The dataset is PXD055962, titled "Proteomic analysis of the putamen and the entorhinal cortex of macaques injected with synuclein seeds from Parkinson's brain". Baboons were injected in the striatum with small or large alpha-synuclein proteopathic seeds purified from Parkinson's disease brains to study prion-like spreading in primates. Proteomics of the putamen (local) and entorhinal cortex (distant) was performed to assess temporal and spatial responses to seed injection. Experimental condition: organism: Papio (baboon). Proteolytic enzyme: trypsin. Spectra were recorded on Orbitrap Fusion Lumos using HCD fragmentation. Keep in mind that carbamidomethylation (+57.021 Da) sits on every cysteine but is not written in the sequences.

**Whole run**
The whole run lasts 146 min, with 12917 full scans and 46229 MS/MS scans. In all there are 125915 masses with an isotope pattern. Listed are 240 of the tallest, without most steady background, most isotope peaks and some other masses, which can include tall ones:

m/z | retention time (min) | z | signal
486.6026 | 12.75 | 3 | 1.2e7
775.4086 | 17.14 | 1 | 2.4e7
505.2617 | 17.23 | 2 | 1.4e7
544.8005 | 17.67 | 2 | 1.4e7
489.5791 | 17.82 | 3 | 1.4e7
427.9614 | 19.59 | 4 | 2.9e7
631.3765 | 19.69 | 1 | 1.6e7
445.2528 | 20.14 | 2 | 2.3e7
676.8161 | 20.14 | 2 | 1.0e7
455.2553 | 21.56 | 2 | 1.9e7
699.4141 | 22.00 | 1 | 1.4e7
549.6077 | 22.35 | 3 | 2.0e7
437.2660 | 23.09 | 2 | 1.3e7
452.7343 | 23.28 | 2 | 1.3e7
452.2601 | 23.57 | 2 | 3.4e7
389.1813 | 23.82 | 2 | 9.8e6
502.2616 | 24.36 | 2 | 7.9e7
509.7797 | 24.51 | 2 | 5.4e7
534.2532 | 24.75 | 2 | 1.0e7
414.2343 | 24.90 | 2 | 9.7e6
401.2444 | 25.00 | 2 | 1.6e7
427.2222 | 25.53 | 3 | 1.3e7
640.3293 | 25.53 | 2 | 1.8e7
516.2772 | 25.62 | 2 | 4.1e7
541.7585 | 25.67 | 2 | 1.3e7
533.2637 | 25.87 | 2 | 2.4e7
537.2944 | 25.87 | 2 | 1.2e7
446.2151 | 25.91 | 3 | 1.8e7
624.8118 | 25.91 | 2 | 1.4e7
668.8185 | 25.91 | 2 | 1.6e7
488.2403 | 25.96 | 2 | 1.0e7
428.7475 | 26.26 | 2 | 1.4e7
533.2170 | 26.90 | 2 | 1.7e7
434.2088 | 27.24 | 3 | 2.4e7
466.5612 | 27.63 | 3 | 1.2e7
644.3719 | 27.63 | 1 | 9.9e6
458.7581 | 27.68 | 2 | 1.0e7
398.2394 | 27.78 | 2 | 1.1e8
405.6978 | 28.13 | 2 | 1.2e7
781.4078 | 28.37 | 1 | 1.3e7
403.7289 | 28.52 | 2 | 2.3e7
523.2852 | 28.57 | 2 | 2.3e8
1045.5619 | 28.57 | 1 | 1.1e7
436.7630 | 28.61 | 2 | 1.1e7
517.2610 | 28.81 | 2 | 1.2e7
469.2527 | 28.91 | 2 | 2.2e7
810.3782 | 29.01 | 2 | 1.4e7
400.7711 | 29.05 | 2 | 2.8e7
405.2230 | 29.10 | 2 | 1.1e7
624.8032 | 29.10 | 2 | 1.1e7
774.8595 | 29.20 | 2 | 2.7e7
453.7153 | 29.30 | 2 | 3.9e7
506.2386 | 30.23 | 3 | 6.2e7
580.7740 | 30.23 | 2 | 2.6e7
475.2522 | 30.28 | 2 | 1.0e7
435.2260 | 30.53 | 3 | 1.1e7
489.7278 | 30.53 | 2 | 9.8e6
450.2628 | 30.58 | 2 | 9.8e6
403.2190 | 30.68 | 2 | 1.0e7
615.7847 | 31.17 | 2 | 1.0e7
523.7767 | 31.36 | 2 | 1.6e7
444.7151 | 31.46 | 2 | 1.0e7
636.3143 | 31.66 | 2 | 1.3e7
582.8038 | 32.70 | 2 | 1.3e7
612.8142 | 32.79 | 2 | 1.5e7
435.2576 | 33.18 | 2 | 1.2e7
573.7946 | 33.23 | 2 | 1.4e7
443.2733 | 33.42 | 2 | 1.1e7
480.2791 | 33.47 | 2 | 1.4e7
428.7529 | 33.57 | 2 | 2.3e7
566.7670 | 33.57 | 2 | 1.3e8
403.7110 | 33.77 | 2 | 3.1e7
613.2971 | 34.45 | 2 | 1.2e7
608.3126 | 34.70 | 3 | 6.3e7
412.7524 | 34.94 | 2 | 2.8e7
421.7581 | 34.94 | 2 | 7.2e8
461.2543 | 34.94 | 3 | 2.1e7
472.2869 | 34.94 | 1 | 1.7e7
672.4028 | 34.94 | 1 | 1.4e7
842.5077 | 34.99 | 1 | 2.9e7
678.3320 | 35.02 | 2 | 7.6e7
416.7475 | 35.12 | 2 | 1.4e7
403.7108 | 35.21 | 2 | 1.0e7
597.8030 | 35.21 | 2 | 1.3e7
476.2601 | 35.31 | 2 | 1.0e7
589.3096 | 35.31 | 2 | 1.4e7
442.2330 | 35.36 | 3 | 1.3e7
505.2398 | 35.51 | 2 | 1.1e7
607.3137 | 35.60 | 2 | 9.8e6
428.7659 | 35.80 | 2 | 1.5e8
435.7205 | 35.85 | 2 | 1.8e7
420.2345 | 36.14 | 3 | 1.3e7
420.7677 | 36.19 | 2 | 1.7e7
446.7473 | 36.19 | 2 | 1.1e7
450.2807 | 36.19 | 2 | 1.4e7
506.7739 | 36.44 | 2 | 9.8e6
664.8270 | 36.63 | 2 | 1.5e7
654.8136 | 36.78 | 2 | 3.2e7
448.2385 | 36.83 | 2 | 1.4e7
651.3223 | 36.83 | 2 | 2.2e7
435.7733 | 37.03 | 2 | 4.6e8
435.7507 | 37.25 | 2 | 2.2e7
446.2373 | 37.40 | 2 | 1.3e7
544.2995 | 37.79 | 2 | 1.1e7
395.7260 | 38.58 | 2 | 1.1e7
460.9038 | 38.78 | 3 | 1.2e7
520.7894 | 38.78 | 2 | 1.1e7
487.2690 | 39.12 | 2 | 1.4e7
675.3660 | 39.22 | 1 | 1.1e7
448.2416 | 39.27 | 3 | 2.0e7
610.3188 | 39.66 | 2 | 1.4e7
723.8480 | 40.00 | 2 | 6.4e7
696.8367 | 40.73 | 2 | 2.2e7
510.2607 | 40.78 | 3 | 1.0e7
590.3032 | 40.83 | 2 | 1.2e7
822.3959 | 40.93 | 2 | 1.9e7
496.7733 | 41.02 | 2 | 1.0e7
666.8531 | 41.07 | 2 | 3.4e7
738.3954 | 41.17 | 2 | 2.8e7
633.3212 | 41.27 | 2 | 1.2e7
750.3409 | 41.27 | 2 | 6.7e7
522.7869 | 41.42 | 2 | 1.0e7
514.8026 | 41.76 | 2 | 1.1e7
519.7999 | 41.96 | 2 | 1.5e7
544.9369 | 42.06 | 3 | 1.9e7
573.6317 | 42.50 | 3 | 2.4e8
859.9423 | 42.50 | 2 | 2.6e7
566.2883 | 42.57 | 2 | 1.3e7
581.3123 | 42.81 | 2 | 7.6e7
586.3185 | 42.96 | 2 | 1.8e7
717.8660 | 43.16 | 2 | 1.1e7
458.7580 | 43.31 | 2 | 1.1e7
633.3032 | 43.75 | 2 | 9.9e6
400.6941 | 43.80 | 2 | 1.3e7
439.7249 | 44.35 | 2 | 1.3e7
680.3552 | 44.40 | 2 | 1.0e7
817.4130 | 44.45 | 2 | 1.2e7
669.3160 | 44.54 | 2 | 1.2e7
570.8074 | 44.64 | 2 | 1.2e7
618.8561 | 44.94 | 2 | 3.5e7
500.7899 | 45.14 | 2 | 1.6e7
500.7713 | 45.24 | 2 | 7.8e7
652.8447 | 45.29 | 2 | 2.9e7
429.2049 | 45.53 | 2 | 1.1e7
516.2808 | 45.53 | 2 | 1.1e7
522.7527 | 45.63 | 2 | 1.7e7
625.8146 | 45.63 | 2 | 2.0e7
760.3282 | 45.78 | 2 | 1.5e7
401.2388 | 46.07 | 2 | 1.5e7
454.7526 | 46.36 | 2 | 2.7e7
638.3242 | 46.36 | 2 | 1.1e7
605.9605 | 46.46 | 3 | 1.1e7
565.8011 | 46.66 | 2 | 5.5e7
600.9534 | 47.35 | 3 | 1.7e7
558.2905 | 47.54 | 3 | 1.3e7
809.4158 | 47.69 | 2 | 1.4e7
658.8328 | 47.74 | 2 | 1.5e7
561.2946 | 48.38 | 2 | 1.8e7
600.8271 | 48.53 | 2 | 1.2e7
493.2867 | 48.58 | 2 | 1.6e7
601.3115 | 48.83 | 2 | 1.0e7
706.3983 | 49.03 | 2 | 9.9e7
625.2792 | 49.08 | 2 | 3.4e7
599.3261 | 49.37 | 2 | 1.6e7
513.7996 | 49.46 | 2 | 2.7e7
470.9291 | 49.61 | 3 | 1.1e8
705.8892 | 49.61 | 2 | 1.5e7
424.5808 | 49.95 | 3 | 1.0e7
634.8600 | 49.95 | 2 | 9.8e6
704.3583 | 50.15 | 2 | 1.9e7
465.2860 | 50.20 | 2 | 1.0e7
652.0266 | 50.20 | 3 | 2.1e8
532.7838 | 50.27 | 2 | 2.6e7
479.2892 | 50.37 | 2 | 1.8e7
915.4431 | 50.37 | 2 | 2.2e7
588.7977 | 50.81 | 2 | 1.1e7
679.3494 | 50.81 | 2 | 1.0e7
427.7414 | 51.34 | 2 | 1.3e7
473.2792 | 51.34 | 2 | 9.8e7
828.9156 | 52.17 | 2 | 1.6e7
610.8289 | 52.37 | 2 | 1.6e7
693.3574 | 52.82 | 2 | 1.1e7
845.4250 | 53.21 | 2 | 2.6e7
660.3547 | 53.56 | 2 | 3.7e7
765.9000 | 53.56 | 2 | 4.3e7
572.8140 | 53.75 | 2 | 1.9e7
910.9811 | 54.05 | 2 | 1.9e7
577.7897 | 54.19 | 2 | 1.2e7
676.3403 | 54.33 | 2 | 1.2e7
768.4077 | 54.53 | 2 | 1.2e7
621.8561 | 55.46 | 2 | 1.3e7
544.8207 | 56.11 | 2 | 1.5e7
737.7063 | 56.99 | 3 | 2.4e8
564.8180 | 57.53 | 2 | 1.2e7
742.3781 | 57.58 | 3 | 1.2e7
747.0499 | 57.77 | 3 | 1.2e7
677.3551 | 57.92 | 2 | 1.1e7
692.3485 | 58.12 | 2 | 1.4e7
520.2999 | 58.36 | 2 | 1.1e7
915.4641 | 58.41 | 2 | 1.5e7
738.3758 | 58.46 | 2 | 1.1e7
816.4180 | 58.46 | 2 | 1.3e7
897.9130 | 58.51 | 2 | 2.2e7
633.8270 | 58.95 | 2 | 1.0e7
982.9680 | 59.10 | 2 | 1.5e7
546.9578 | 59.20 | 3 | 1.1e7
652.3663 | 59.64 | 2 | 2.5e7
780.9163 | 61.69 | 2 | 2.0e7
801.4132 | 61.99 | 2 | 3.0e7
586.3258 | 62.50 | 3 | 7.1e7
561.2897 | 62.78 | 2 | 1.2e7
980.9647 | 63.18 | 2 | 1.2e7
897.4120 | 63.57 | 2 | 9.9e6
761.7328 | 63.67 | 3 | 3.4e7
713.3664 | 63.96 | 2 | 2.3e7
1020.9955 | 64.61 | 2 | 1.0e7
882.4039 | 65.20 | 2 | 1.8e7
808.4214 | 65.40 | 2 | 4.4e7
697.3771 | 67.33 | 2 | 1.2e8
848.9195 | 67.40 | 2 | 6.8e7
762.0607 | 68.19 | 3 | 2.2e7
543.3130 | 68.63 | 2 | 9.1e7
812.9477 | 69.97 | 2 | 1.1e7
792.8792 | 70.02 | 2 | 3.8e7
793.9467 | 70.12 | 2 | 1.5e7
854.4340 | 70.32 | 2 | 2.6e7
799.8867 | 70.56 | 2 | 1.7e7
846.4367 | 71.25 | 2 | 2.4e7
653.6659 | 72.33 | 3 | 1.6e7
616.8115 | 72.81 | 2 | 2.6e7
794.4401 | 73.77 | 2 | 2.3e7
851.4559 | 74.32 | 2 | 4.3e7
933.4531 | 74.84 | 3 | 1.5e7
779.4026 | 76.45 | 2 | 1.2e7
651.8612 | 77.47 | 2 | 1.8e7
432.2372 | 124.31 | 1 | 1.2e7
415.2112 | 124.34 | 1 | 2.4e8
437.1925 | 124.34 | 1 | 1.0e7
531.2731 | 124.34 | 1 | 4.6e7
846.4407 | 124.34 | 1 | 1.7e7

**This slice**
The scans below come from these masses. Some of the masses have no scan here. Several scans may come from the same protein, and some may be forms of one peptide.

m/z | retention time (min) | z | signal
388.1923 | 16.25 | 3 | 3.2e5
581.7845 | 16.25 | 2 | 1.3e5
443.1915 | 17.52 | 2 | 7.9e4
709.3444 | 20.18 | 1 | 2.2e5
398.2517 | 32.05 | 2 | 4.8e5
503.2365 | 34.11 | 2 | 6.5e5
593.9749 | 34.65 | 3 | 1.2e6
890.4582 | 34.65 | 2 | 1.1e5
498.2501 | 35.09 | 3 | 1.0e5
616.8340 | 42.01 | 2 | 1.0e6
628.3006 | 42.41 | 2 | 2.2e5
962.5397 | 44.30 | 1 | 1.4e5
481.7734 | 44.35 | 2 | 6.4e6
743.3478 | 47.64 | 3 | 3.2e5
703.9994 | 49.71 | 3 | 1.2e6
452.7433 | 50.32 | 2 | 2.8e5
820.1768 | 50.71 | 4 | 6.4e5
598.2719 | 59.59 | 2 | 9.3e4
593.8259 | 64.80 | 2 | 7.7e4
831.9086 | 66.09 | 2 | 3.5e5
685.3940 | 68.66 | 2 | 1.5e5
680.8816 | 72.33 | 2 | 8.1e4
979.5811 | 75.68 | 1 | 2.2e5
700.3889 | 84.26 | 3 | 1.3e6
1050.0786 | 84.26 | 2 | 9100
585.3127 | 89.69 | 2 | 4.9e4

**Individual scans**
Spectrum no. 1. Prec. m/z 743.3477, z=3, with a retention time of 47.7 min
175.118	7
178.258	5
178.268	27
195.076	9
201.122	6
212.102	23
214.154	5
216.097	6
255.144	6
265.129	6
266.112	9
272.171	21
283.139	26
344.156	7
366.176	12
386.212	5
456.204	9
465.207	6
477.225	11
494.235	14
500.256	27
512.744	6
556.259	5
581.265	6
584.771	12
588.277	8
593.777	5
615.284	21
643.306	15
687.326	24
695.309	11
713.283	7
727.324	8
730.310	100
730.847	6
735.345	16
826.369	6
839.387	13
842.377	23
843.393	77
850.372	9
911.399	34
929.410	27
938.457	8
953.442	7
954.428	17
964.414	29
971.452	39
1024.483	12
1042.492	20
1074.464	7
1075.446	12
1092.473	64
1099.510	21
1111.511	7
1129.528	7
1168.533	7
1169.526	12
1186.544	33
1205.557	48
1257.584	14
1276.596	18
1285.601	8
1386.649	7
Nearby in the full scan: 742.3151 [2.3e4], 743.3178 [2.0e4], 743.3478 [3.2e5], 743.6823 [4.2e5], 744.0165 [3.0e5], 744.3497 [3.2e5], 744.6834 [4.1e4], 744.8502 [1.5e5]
Top hit: N[+0.9840]LHQSNFSLSGAQIDDNNPR
How sure: 95%
Protein: Dihydropyrimidinase-related protein 1 (CRMP1, A0A2I3MUP5, Papio anubis)
Identified fragments: y1 (175.118) | y2 (272.171) | y3 (386.212) | y4 (500.256) | y5 (615.284) | y6 (730.310) | y7 (843.393) | y8 (971.452) | y10 (1099.510) | y13 (1386.649) | b3 (366.176) | b4 (494.235) | b5 (581.265) | b6 (695.309) | b7 (842.377) | b8 (929.410) | b8++ (465.207) | b9 (1042.492) | b10 (1129.528) | b11 (1186.544) | b11++ (593.777) | b12 (1257.584) | y2-NH3 (255.144) | y6-NH3 (713.283) | y7-NH3 (826.369) | y8-H2O (953.442) | y8-NH3 (954.428) | y8-H2O++ (477.225) | b8-H2O (911.399) | b8-H2O++ (456.204) | b9-H2O (1024.483) | b9-H2O++ (512.744) | b10-H2O (1111.511) | b10-H2O++ (556.259) | b11-H2O (1168.533) | b11-NH3 (1169.526) | b11-H2O++ (584.771) | a2 (201.122) | internal NP (212.102) | internal QS (216.097) | internal SGAQ (344.156)

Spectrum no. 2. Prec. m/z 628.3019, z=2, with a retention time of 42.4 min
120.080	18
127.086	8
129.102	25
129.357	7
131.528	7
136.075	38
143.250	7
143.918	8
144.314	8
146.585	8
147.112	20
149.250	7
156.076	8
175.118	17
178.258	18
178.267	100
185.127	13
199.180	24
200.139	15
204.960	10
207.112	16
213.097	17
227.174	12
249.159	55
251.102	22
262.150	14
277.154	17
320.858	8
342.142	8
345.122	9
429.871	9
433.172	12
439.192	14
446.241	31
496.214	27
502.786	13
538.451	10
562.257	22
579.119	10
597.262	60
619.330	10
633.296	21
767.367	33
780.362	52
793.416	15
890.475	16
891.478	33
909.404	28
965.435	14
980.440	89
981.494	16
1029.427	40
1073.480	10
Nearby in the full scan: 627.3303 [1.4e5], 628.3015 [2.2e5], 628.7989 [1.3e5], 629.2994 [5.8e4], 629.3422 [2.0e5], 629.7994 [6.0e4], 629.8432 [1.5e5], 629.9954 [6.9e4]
Top hit: ILDM[+15.9949]GITGPEGH
How sure: 99%
Protein: Dihydropyrimidinase-related protein 1 (CRMP1, A0A2I3MUP5, Papio anubis)
Identified fragments: y1 (156.076) | y2 (213.097) | y3 (342.142) | y4 (439.192) | y5 (496.214) | y6 (597.262) | y8 (767.367) | y10 (1029.427) | b2 (227.174) | y10-CH4SO (965.435) | a2 (199.180) | internal LDM[+15.9949]G (433.172)

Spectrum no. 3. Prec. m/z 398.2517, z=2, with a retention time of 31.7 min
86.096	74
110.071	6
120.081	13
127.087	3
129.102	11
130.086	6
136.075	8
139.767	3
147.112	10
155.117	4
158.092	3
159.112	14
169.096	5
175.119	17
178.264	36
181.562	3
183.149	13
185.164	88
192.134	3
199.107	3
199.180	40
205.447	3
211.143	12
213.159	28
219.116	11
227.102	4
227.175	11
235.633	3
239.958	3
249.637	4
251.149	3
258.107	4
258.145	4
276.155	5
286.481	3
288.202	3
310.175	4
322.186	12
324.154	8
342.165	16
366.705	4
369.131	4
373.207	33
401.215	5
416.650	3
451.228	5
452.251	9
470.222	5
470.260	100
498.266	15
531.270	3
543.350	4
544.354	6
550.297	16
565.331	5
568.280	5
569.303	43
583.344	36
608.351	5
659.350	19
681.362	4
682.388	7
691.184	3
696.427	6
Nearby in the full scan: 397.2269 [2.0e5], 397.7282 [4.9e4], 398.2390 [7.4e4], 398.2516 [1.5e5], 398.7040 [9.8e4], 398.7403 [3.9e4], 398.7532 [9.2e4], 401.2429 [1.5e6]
Top hit: VILPPEK
How sure: 98%
Protein: Elongation factor Tu (TUFM, A0A096NHN3, Papio anubis)
Identified fragments: y1 (147.112) | y2 (276.155) | y3 (373.207) | y4 (470.260) | y4++ (235.633) | y5 (583.344) | y6 (696.427) | b2 (213.159) | y1-H2O (129.102) | y1-NH3 (130.086) | y2-H2O (258.145) | y4-H2O (452.251) | y5-H2O (565.331) | a2 (185.164) | internal LP-CO (183.149) | internal PE-CO (199.107) | internal IL-CO (199.180) | internal LP (211.143) | internal PE (227.102) | internal IL (227.175) | internal PPE (324.154) | imm L/I (86.096)

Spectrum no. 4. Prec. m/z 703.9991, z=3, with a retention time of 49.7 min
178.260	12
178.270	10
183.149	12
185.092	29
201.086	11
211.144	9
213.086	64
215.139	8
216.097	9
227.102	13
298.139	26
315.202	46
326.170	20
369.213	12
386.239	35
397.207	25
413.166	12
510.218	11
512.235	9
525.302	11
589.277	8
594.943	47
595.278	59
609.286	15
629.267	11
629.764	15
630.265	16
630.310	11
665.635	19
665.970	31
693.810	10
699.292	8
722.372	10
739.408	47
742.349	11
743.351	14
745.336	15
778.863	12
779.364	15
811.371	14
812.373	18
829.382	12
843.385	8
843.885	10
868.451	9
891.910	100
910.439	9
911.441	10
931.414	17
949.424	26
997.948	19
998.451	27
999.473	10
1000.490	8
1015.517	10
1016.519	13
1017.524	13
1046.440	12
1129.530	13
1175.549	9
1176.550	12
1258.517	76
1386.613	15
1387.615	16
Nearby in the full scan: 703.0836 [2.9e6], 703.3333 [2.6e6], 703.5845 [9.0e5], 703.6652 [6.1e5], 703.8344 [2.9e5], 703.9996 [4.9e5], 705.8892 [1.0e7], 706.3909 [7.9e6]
Top hit: unidentified

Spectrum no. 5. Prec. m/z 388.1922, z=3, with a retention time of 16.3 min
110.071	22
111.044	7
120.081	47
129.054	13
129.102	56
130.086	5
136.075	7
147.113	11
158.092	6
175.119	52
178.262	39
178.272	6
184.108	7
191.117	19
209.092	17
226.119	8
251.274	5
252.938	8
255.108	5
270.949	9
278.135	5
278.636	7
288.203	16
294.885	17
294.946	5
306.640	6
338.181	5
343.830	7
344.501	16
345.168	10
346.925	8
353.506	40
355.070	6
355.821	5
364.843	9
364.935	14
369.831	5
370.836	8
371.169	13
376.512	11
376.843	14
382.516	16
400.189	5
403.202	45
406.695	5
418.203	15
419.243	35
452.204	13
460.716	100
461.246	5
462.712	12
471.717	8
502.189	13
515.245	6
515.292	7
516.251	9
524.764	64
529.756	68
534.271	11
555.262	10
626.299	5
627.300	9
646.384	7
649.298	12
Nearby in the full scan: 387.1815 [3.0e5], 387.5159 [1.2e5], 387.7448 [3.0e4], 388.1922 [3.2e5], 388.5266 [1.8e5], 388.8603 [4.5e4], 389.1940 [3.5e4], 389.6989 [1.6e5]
Top hit: NKDRDDMIR
How sure: 99%
Protein: Calcium-transporting ATPase (ATP2B4, A0A096MSR2, Papio anubis)
Identified fragments: y1 (175.119) | y2 (288.203) | y3 (419.243) | y4 (534.271) | y5 (649.298) | y6++ (403.202) | y7++ (460.716) | y8++ (524.764) | y1-NH3 (158.092) | y7-NH3++ (452.204) | b2-NH3 (226.119) | b5-NH3++ (306.640) | prec-NH3+++ (382.516) | internal DRDD (502.189)

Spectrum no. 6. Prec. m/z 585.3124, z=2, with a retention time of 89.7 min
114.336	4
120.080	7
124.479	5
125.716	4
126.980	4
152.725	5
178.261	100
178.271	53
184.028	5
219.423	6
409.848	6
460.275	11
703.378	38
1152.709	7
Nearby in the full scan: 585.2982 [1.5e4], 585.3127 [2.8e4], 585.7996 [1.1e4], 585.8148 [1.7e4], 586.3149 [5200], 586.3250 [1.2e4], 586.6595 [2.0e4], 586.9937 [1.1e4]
Top hit: [-17.0265]-QELLGWLAEK
How sure: 60%
Protein: Cytoskeleton-associated protein 5 (CKAP5, A0A096N390, Papio anubis), if the peptide is right
Identified fragments: y4 (460.275) | y6 (703.378)

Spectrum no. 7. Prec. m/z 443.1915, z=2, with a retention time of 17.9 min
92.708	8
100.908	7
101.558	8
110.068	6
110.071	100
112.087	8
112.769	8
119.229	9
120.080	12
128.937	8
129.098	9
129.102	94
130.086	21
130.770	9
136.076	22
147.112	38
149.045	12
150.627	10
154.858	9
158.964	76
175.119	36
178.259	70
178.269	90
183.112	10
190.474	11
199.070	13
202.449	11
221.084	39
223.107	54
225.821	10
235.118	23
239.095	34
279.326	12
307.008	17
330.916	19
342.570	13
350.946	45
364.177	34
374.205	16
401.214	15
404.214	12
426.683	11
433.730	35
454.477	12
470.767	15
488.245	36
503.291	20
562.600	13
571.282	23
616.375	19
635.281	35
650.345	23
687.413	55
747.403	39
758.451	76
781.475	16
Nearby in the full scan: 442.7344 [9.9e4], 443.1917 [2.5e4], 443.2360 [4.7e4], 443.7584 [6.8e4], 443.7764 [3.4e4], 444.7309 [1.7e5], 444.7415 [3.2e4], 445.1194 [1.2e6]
Top hit: SYM[+15.9949]SPER
How sure: 90%
Protein: Dual specificity mitogen-activated protein kinase kinase 1 (MAP2K1, A0A2I3LF26, Papio anubis)
Identified fragments: y1 (175.119) | y3 (401.214) | y4 (488.245) | y5 (635.281) | y5-CH4SO (571.282) | a2 (223.107) | imm R-NH3 (112.087) | imm Y (136.076)

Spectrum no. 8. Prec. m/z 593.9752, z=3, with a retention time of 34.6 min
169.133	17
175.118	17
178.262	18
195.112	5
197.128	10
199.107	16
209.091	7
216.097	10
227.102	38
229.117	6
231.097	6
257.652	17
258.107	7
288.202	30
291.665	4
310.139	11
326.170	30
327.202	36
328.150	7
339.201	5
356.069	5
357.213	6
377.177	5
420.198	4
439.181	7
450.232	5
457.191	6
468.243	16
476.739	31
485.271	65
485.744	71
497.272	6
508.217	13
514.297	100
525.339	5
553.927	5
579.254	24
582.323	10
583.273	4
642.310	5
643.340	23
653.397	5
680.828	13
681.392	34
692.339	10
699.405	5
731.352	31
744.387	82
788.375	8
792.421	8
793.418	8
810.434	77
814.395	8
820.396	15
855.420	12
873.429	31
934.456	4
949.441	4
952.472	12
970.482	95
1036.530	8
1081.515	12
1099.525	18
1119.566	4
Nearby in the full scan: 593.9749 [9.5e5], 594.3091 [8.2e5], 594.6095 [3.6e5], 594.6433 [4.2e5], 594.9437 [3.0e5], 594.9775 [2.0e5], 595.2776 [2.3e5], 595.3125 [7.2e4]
Top hit: KVEQPVEPETEPELR
How sure: 99%
Protein: Apolipoprotein E (APOE, P05770, Papio anubis)
Identified fragments: y1 (175.118) | y2 (288.202) | y4 (514.297) | y4++ (257.652) | y5 (643.340) | y6 (744.387) | y7 (873.429) | y8 (970.482) | y8++ (485.744) | y9 (1099.525) | b3 (357.213) | b4 (485.271) | b5 (582.323) | b5++ (291.665) | b6 (681.392) | b7 (810.434) | b9 (1036.530) | y4-NH3 (497.272) | y7-H2O (855.420) | y8-H2O (952.472) | y8-H2O++ (476.739) | y9-H2O (1081.515) | b3-H2O (339.201) | b4-NH3 (468.243) | b7-H2O (792.421) | b10-H2O (1119.566) | a6 (653.397) | internal PV-CO (169.133) | internal PV (197.128) | internal EP-CO (199.107) | internal EP-H2O (209.091) | internal EP (227.102) | internal VE (229.117) | internal ET (231.097) | internal EQ (258.107) | internal PET-H2O (310.139) | internal PVE (326.170) | internal PET (328.150) | internal EPET (457.191) | b7-H2O iso1 (793.418)

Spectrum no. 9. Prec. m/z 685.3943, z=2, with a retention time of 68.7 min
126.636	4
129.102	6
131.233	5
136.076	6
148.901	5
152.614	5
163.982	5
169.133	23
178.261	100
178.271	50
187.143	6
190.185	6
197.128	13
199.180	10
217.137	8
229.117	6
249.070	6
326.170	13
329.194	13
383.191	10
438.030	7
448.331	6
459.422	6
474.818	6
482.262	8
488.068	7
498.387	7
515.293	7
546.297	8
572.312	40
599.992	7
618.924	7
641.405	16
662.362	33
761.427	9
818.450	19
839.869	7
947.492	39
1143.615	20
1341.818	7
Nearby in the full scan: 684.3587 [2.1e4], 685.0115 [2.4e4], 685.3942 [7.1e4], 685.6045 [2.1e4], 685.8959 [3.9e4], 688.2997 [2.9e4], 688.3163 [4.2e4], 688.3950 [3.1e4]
Top hit: LLPVEGVFSVPGR
How sure: 99%
Protein: Elongation factor Tu (TUFM, A0A096NHN3, Papio anubis)
Identified fragments: y3 (329.194) | y5 (515.293) | y6 (662.362) | y7 (761.427) | y8 (818.450) | y9 (947.492) | y11 (1143.615) | y11++ (572.312) | a2 (199.180) | internal PVE (326.170) | internal PVEG (383.191) | internal PVEGV (482.262)

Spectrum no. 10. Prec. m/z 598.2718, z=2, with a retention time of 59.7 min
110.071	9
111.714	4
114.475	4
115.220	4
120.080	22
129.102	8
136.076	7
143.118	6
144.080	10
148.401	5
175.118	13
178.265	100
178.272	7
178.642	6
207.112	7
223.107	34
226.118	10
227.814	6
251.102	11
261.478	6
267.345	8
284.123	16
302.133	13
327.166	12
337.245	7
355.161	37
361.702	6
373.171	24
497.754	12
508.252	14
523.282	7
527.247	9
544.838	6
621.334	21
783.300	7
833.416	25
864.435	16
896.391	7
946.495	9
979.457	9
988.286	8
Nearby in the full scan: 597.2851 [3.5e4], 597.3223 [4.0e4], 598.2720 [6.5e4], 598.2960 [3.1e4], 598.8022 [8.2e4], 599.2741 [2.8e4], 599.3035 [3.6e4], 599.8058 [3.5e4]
Top hit: TDDGWIFGER
How sure: 99%
Protein: Neuronal guanine nucleotide exchange factor (A0A2I3MQD8, Papio anubis)
Identified fragments: y1 (175.118) | y4 (508.252) | y5 (621.334) | y7 (864.435) | y8 (979.457) | imm F (120.080)
Probable second peptide in the scan: SYLYFTQFK [z=2] - b2 (251.102) | y4 (523.282) | b4 (527.247) | y6 (833.416) | y7 (946.495)

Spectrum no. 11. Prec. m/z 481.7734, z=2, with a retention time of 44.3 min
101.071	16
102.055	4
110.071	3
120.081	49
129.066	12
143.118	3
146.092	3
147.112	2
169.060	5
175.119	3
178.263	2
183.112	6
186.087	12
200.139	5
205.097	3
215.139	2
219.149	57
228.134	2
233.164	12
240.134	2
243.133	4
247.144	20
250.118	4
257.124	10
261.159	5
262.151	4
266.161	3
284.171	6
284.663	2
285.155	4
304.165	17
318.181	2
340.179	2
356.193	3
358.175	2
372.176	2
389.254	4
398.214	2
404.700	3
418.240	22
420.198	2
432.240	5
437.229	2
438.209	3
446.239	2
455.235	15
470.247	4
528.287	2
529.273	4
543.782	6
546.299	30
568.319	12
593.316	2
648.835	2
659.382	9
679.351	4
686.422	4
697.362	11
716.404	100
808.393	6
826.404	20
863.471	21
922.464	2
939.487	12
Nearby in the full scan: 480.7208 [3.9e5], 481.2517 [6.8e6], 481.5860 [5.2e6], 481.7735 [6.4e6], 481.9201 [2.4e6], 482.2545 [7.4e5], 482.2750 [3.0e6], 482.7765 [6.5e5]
Top hit: VFGLQGVSR
How sure: 99%
Protein: Dihydropyrimidinase-related protein 1 (CRMP1, A0A2I3MUP5, Papio anubis)
Identified fragments: y1 (175.119) | y2 (262.151) | y4 (418.240) | y5 (546.299) | y6 (659.382) | y7 (716.404) | y8 (863.471) | y8++ (432.240) | b2 (247.144) | b3 (304.165) | y5-NH3 (529.273) | a2 (219.149) | internal QG (186.087) | internal FG (205.097) | internal QGV (285.155) | internal FGL (318.181) | internal GLQG (356.193) | internal FGLQ (446.239) | imm Q (101.071) | imm F (120.081)

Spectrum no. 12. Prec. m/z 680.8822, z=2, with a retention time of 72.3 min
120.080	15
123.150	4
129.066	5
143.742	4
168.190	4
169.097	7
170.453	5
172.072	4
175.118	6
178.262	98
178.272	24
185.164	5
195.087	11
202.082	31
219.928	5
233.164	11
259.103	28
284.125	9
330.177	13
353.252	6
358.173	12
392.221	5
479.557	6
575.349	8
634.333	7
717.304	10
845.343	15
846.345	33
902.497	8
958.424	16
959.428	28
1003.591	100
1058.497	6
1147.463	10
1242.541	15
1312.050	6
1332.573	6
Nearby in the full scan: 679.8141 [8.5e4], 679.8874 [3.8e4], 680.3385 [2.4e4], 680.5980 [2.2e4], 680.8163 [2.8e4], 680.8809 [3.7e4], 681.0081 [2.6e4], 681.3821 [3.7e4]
Top hit: NSGVPAFLTSVLR
How sure: 90%
Protein: Huntingtin (HTT, A0A096ML42, Papio anubis)
Identified fragments: y1 (175.118) | y5 (575.349) | y9 (1003.591) | b2 (202.082) | b3 (259.103) | b4 (358.173) | a4 (330.177) | imm F (120.080)

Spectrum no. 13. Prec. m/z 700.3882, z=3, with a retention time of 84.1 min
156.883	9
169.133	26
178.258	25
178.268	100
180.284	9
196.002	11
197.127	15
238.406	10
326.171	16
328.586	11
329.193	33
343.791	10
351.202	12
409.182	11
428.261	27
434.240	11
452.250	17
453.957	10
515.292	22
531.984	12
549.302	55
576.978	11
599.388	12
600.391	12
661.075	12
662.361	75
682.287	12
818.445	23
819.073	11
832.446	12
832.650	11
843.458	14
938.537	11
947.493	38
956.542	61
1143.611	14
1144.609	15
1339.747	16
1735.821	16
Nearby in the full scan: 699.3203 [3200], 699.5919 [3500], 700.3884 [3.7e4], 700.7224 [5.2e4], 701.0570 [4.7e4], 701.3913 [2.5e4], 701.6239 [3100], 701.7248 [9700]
Relative to scan 9, this peptide measures about 729.37 Da heavier. The peaks in common include that scan's y3, y5, y6, y8, y9 and y11.
Top hit: DLEKPFLLPVEGVFSVPGR
How sure: 90%
Protein: Elongation factor Tu (TUFM, A0A096NHN3, Papio anubis)
Identified fragments: y3 (329.193) | y4 (428.261) | y5 (515.292) | y6 (662.361) | y8 (818.445) | y9 (947.493) | y11 (1143.611) | b7 (843.458) | b8 (956.542) | b8-H2O (938.537) | internal PVE (326.171) | y11 iso1 (1144.609)

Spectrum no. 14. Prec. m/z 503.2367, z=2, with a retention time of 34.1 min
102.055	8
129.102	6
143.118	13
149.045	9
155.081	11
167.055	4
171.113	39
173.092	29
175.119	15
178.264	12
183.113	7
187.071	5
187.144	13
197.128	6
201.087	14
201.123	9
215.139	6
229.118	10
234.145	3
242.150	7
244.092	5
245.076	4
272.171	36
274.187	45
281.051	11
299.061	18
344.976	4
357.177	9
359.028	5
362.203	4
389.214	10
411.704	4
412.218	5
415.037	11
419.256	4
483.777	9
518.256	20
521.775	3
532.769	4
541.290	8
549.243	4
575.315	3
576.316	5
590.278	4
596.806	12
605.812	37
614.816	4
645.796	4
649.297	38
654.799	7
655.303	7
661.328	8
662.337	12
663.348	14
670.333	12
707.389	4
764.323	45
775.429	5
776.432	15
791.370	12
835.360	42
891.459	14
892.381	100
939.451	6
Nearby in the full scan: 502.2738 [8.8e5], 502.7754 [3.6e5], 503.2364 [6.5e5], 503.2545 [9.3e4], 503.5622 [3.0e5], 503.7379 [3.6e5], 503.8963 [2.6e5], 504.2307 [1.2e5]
Top hit: LGADMEDVR
How sure: 99%
Protein: Apolipoprotein E (APOE, P05770, Papio anubis)
Identified fragments: y1 (175.119) | y2 (274.187) | y3 (389.214) | y4 (518.256) | y5 (649.297) | y6 (764.323) | y7 (835.360) | y8 (892.381) | b2 (171.113) | b3 (242.150) | b4 (357.177) | a2 (143.118) | internal AD (187.071) | internal GAD (244.092) | internal ED (245.076) | imm E (102.055)

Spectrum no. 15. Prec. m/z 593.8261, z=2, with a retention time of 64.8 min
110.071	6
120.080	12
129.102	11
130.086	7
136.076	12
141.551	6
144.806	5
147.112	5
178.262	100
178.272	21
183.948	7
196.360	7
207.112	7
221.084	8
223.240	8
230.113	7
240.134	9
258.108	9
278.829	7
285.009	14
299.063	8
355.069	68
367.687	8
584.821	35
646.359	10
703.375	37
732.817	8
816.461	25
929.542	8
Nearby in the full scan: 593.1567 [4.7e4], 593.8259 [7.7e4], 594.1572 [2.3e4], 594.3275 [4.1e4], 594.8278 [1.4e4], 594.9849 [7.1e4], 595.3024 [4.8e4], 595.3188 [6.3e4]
Top hit: QELLGWLAEK
How sure: 99%
Protein: Cytoskeleton-associated protein 5 (CKAP5, A0A096N390, Papio anubis)
Identified fragments: y1 (147.112) | y5 (646.359) | y6 (703.375) | y7 (816.461) | y8 (929.542) | b2 (258.108) | y1-H2O (129.102) | y1-NH3 (130.086) | a2 (230.113) | prec-H2O++ (584.821)

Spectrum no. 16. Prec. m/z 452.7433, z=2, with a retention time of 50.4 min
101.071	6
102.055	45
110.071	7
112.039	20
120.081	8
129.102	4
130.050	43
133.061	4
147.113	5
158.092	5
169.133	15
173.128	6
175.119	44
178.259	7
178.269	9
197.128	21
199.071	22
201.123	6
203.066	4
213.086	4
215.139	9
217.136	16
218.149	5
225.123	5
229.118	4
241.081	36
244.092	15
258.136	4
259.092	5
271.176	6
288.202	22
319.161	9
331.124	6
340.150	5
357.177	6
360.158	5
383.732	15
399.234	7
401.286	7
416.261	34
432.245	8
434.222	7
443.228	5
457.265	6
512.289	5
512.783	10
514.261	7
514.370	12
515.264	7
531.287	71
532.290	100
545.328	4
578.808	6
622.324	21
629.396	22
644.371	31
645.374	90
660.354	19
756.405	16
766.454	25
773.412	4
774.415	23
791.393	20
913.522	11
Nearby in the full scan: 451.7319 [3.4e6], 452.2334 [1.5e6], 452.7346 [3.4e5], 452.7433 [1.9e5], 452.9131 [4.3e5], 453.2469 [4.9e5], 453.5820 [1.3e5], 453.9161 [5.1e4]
Top hit: IMDLLGDK
How sure: 90%
Protein: Amine oxidase (MAOA, A0A096P0Q6, Papio anubis)
Identified fragments: y1 (147.113) | y3 (319.161) | y4 (432.245) | y5 (545.328) | y6 (660.354) | y7 (791.393) | b3 (360.158) | y1-H2O (129.102) | a2 (217.136)

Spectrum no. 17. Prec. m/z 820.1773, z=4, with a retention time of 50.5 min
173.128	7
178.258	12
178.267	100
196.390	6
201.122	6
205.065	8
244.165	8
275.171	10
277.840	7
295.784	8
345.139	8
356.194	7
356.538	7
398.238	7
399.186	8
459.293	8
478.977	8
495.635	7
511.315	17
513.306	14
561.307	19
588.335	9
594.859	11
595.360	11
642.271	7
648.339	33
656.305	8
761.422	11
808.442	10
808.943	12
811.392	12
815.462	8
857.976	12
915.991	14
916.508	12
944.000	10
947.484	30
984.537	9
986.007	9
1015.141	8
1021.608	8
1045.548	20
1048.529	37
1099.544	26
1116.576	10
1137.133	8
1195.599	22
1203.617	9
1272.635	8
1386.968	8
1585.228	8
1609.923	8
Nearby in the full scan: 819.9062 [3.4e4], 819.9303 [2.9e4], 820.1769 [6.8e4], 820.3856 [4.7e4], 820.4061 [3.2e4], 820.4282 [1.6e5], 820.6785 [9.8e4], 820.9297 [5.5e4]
Top hit: KKPTPIQLNPAPDGSAVN[+0.9840]GTSSAETNLEALQK
How sure: 80%
Could also be: KKPTPIQLN[+0.9840]PAPDGSAVNGTSSAETNLEALQK 5%
Protein: Dual specificity mitogen-activated protein kinase kinase 1 (MAP2K1, A0A2I3LF26, Papio anubis)
Identified fragments (first sequence): y2 (275.171) | y4 (459.293) | y5 (588.335) | y7 (815.462) | y8 (916.508) | y9 (1045.548) | y10 (1116.576) | y11 (1203.617) | b11++ (594.859) | b16++ (808.442) | b17++ (857.976) | b19++ (944.000) | y12-H2O (1272.635) | b20-NH3++ (986.007) | internal ETN (345.139) | internal QLN (356.194) | b11++ iso1 (595.360) | b16++ iso1 (808.943)

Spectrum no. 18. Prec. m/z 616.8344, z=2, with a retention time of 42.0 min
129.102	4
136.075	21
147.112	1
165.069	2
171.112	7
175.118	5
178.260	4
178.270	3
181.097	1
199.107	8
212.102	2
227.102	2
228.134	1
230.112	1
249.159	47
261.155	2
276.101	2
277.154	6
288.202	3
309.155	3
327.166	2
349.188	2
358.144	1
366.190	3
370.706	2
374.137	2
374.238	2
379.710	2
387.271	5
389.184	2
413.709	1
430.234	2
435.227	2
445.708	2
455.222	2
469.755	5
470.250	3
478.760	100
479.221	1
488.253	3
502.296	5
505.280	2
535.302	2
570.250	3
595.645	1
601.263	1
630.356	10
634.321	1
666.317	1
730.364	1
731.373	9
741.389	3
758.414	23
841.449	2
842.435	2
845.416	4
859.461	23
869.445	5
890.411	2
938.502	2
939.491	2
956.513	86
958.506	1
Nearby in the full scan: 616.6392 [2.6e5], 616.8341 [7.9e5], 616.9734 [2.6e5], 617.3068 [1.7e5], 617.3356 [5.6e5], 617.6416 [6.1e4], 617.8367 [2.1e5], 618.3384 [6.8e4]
Top hit: YIPTQQDVLR
How sure: 85%
Could also be: YLPTQQDVLR 15%
Protein: Guanine nucleotide-binding protein G(i) subunit alpha-2 (GNAI2, A0A096MUH7, Papio anubis)
Identified fragments (first sequence): y1 (175.118) | y2 (288.202) | y3 (387.271) | y4 (502.296) | y5 (630.356) | y6 (758.414) | y6++ (379.710) | y7 (859.461) | y7++ (430.234) | y8 (956.513) | y8++ (478.760) | y9++ (535.302) | b2 (277.154) | b6 (731.373) | y6-NH3 (741.389) | y6-H2O++ (370.706) | y7-H2O (841.449) | y7-NH3 (842.435) | y8-H2O (938.502) | y8-NH3 (939.491) | y8-H2O++ (469.755) | y8-NH3++ (470.250) | a2 (249.159) | internal PT-CO (171.112) | internal PT-H2O (181.097) | internal PT (199.107) | internal TQ-H2O (212.102) | internal TQ (230.112) | internal PTQ-H2O (309.155) | internal PTQ (327.166) | internal PTQQ (455.222) | internal PTQQD (570.250) | imm Y (136.075)

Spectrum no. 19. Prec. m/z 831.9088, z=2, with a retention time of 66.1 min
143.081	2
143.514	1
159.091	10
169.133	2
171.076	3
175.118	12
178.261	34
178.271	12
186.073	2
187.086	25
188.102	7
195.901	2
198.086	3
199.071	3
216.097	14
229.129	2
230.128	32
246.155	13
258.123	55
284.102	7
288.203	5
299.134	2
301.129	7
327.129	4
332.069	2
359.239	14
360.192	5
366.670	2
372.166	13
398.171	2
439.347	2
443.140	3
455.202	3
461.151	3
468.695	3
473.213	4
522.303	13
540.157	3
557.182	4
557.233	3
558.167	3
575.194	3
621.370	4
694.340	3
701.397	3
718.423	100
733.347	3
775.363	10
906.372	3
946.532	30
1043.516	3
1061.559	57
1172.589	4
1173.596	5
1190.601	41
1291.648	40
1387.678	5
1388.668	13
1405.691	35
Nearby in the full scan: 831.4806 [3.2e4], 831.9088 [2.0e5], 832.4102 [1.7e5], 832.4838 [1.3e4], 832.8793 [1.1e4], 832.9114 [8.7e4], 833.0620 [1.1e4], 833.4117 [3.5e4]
Top hit: AWNTEDDLPVYLAR
How sure: 99%
Protein: Dihydropyrimidinase-related protein 1 (CRMP1, A0A2I3MUP5, Papio anubis)
Identified fragments: y1 (175.118) | y2 (246.155) | y3 (359.239) | y4 (522.303) | y5 (621.370) | y6 (718.423) | y8 (946.532) | y9 (1061.559) | y10 (1190.601) | y11 (1291.648) | y12 (1405.691) | b2 (258.123) | b3 (372.166) | b4 (473.213) | y2-NH3 (229.129) | y6-NH3 (701.397) | y10-H2O (1172.589) | y12-H2O (1387.678) | y12-NH3 (1388.668) | y12-H2O++ (694.340) | b4-H2O (455.202) | a2 (230.128) | internal NT-CO (188.102) | internal NT-H2O (198.086) | internal NT (216.097) | internal WN (301.129) | internal PVY (360.192) | internal TEDD (461.151) | imm W (159.091) | y10-H2O iso1 (1173.596)

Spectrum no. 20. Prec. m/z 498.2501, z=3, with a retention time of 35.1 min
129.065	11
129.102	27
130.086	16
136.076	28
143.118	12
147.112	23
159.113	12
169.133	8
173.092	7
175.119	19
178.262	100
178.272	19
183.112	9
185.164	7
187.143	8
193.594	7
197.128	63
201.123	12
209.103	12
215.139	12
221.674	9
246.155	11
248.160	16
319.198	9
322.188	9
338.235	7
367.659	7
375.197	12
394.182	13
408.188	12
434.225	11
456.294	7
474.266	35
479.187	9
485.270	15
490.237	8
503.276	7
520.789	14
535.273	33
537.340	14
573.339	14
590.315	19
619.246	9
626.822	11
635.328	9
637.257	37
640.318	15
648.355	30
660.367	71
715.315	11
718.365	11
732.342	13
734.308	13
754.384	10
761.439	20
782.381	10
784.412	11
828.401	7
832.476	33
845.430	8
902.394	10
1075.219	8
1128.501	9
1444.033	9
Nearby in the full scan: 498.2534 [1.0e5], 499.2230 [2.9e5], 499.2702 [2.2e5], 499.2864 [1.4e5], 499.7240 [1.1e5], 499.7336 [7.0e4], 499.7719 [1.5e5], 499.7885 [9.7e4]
Top hit: ASHPEDPVSVVEAR
How sure: 99%
Protein: Dipeptidyl peptidase 2 (A0A096NWP4, Papio anubis)
Identified fragments: y1 (175.119) | y2 (246.155) | y3 (375.197) | y4 (474.266) | y5 (573.339) | y6 (660.367) | b6 (637.257) | b7 (734.308) | b7++ (367.659) | b6-H2O (619.246) | b8-H2O++ (408.188) | b9-H2O (902.394) | internal HPED (479.187)

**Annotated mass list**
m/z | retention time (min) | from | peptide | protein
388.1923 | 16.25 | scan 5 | NKDRDDMIR | ATP2B4
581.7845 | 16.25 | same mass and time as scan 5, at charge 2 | NKDRDDMIR | ATP2B4
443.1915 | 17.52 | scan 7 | SYM[+15.9949]SPER | MAP2K1
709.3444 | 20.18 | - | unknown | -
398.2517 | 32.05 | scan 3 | VILPPEK | TUFM
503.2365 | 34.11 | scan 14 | LGADMEDVR | APOE
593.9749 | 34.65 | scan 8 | KVEQPVEPETEPELR | APOE
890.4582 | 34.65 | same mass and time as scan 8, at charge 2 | KVEQPVEPETEPELR | APOE
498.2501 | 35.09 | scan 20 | ASHPEDPVSVVEAR | Dipeptidyl peptidase 2 (A0A096NWP4)
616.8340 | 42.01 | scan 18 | YIPTQQDVLR | GNAI2
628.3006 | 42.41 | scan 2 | ILDM[+15.9949]GITGPEGH | CRMP1
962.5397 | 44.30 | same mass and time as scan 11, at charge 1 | VFGLQGVSR | CRMP1
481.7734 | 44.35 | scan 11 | VFGLQGVSR | CRMP1
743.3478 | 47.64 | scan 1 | N[+0.9840]LHQSNFSLSGAQIDDNNPR | CRMP1
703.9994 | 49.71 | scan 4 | unknown | -
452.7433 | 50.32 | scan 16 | IMDLLGDK | MAOA
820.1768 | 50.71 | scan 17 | KKPTPIQLNPAPDGSAVN[+0.9840]GTSSAETNLEALQK (site uncertain) | MAP2K1
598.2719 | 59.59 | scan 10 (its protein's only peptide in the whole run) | TDDGWIFGER | Neuronal guanine nucleotide exchange factor (A0A2I3MQD8) (rests on one peptide)
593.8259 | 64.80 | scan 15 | QELLGWLAEK | CKAP5
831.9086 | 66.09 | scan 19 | AWNTEDDLPVYLAR | CRMP1
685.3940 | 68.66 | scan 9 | LLPVEGVFSVPGR | TUFM
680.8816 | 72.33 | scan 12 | NSGVPAFLTSVLR | HTT
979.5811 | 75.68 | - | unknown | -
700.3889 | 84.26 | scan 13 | DLEKPFLLPVEGVFSVPGR | TUFM
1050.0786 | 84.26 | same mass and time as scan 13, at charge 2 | DLEKPFLLPVEGVFSVPGR | TUFM
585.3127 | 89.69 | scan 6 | [-17.0265]-QELLGWLAEK (uncertain) | CKAP5, if the peptide is right

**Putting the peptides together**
- Scans 1, 2, 11 and 19: 4 peptides of Dihydropyrimidinase-related protein 1 (CRMP1, A0A2I3MUP5, Papio anubis). These scans cover residues 7-20, 326-337, 602-610 and 647-666 of its 686 residues.
- Scans 3, 9 and 13: 3 peptides of Elongation factor Tu (TUFM, A0A096NHN3, Papio anubis). These scans cover residues 256-274 and 392-398 of its 455 residues.
- Scans 7 and 17: 2 peptides of Dual specificity mitogen-activated protein kinase kinase 1 (MAP2K1, A0A2I3LF26, Papio anubis). These scans cover residues 4-35 and 228-234 of its 393 residues.
- Scans 8 and 14: 2 peptides of Apolipoprotein E (APOE, P05770, Papio anubis). These scans cover residues 19-33 and 122-130 of its 317 residues.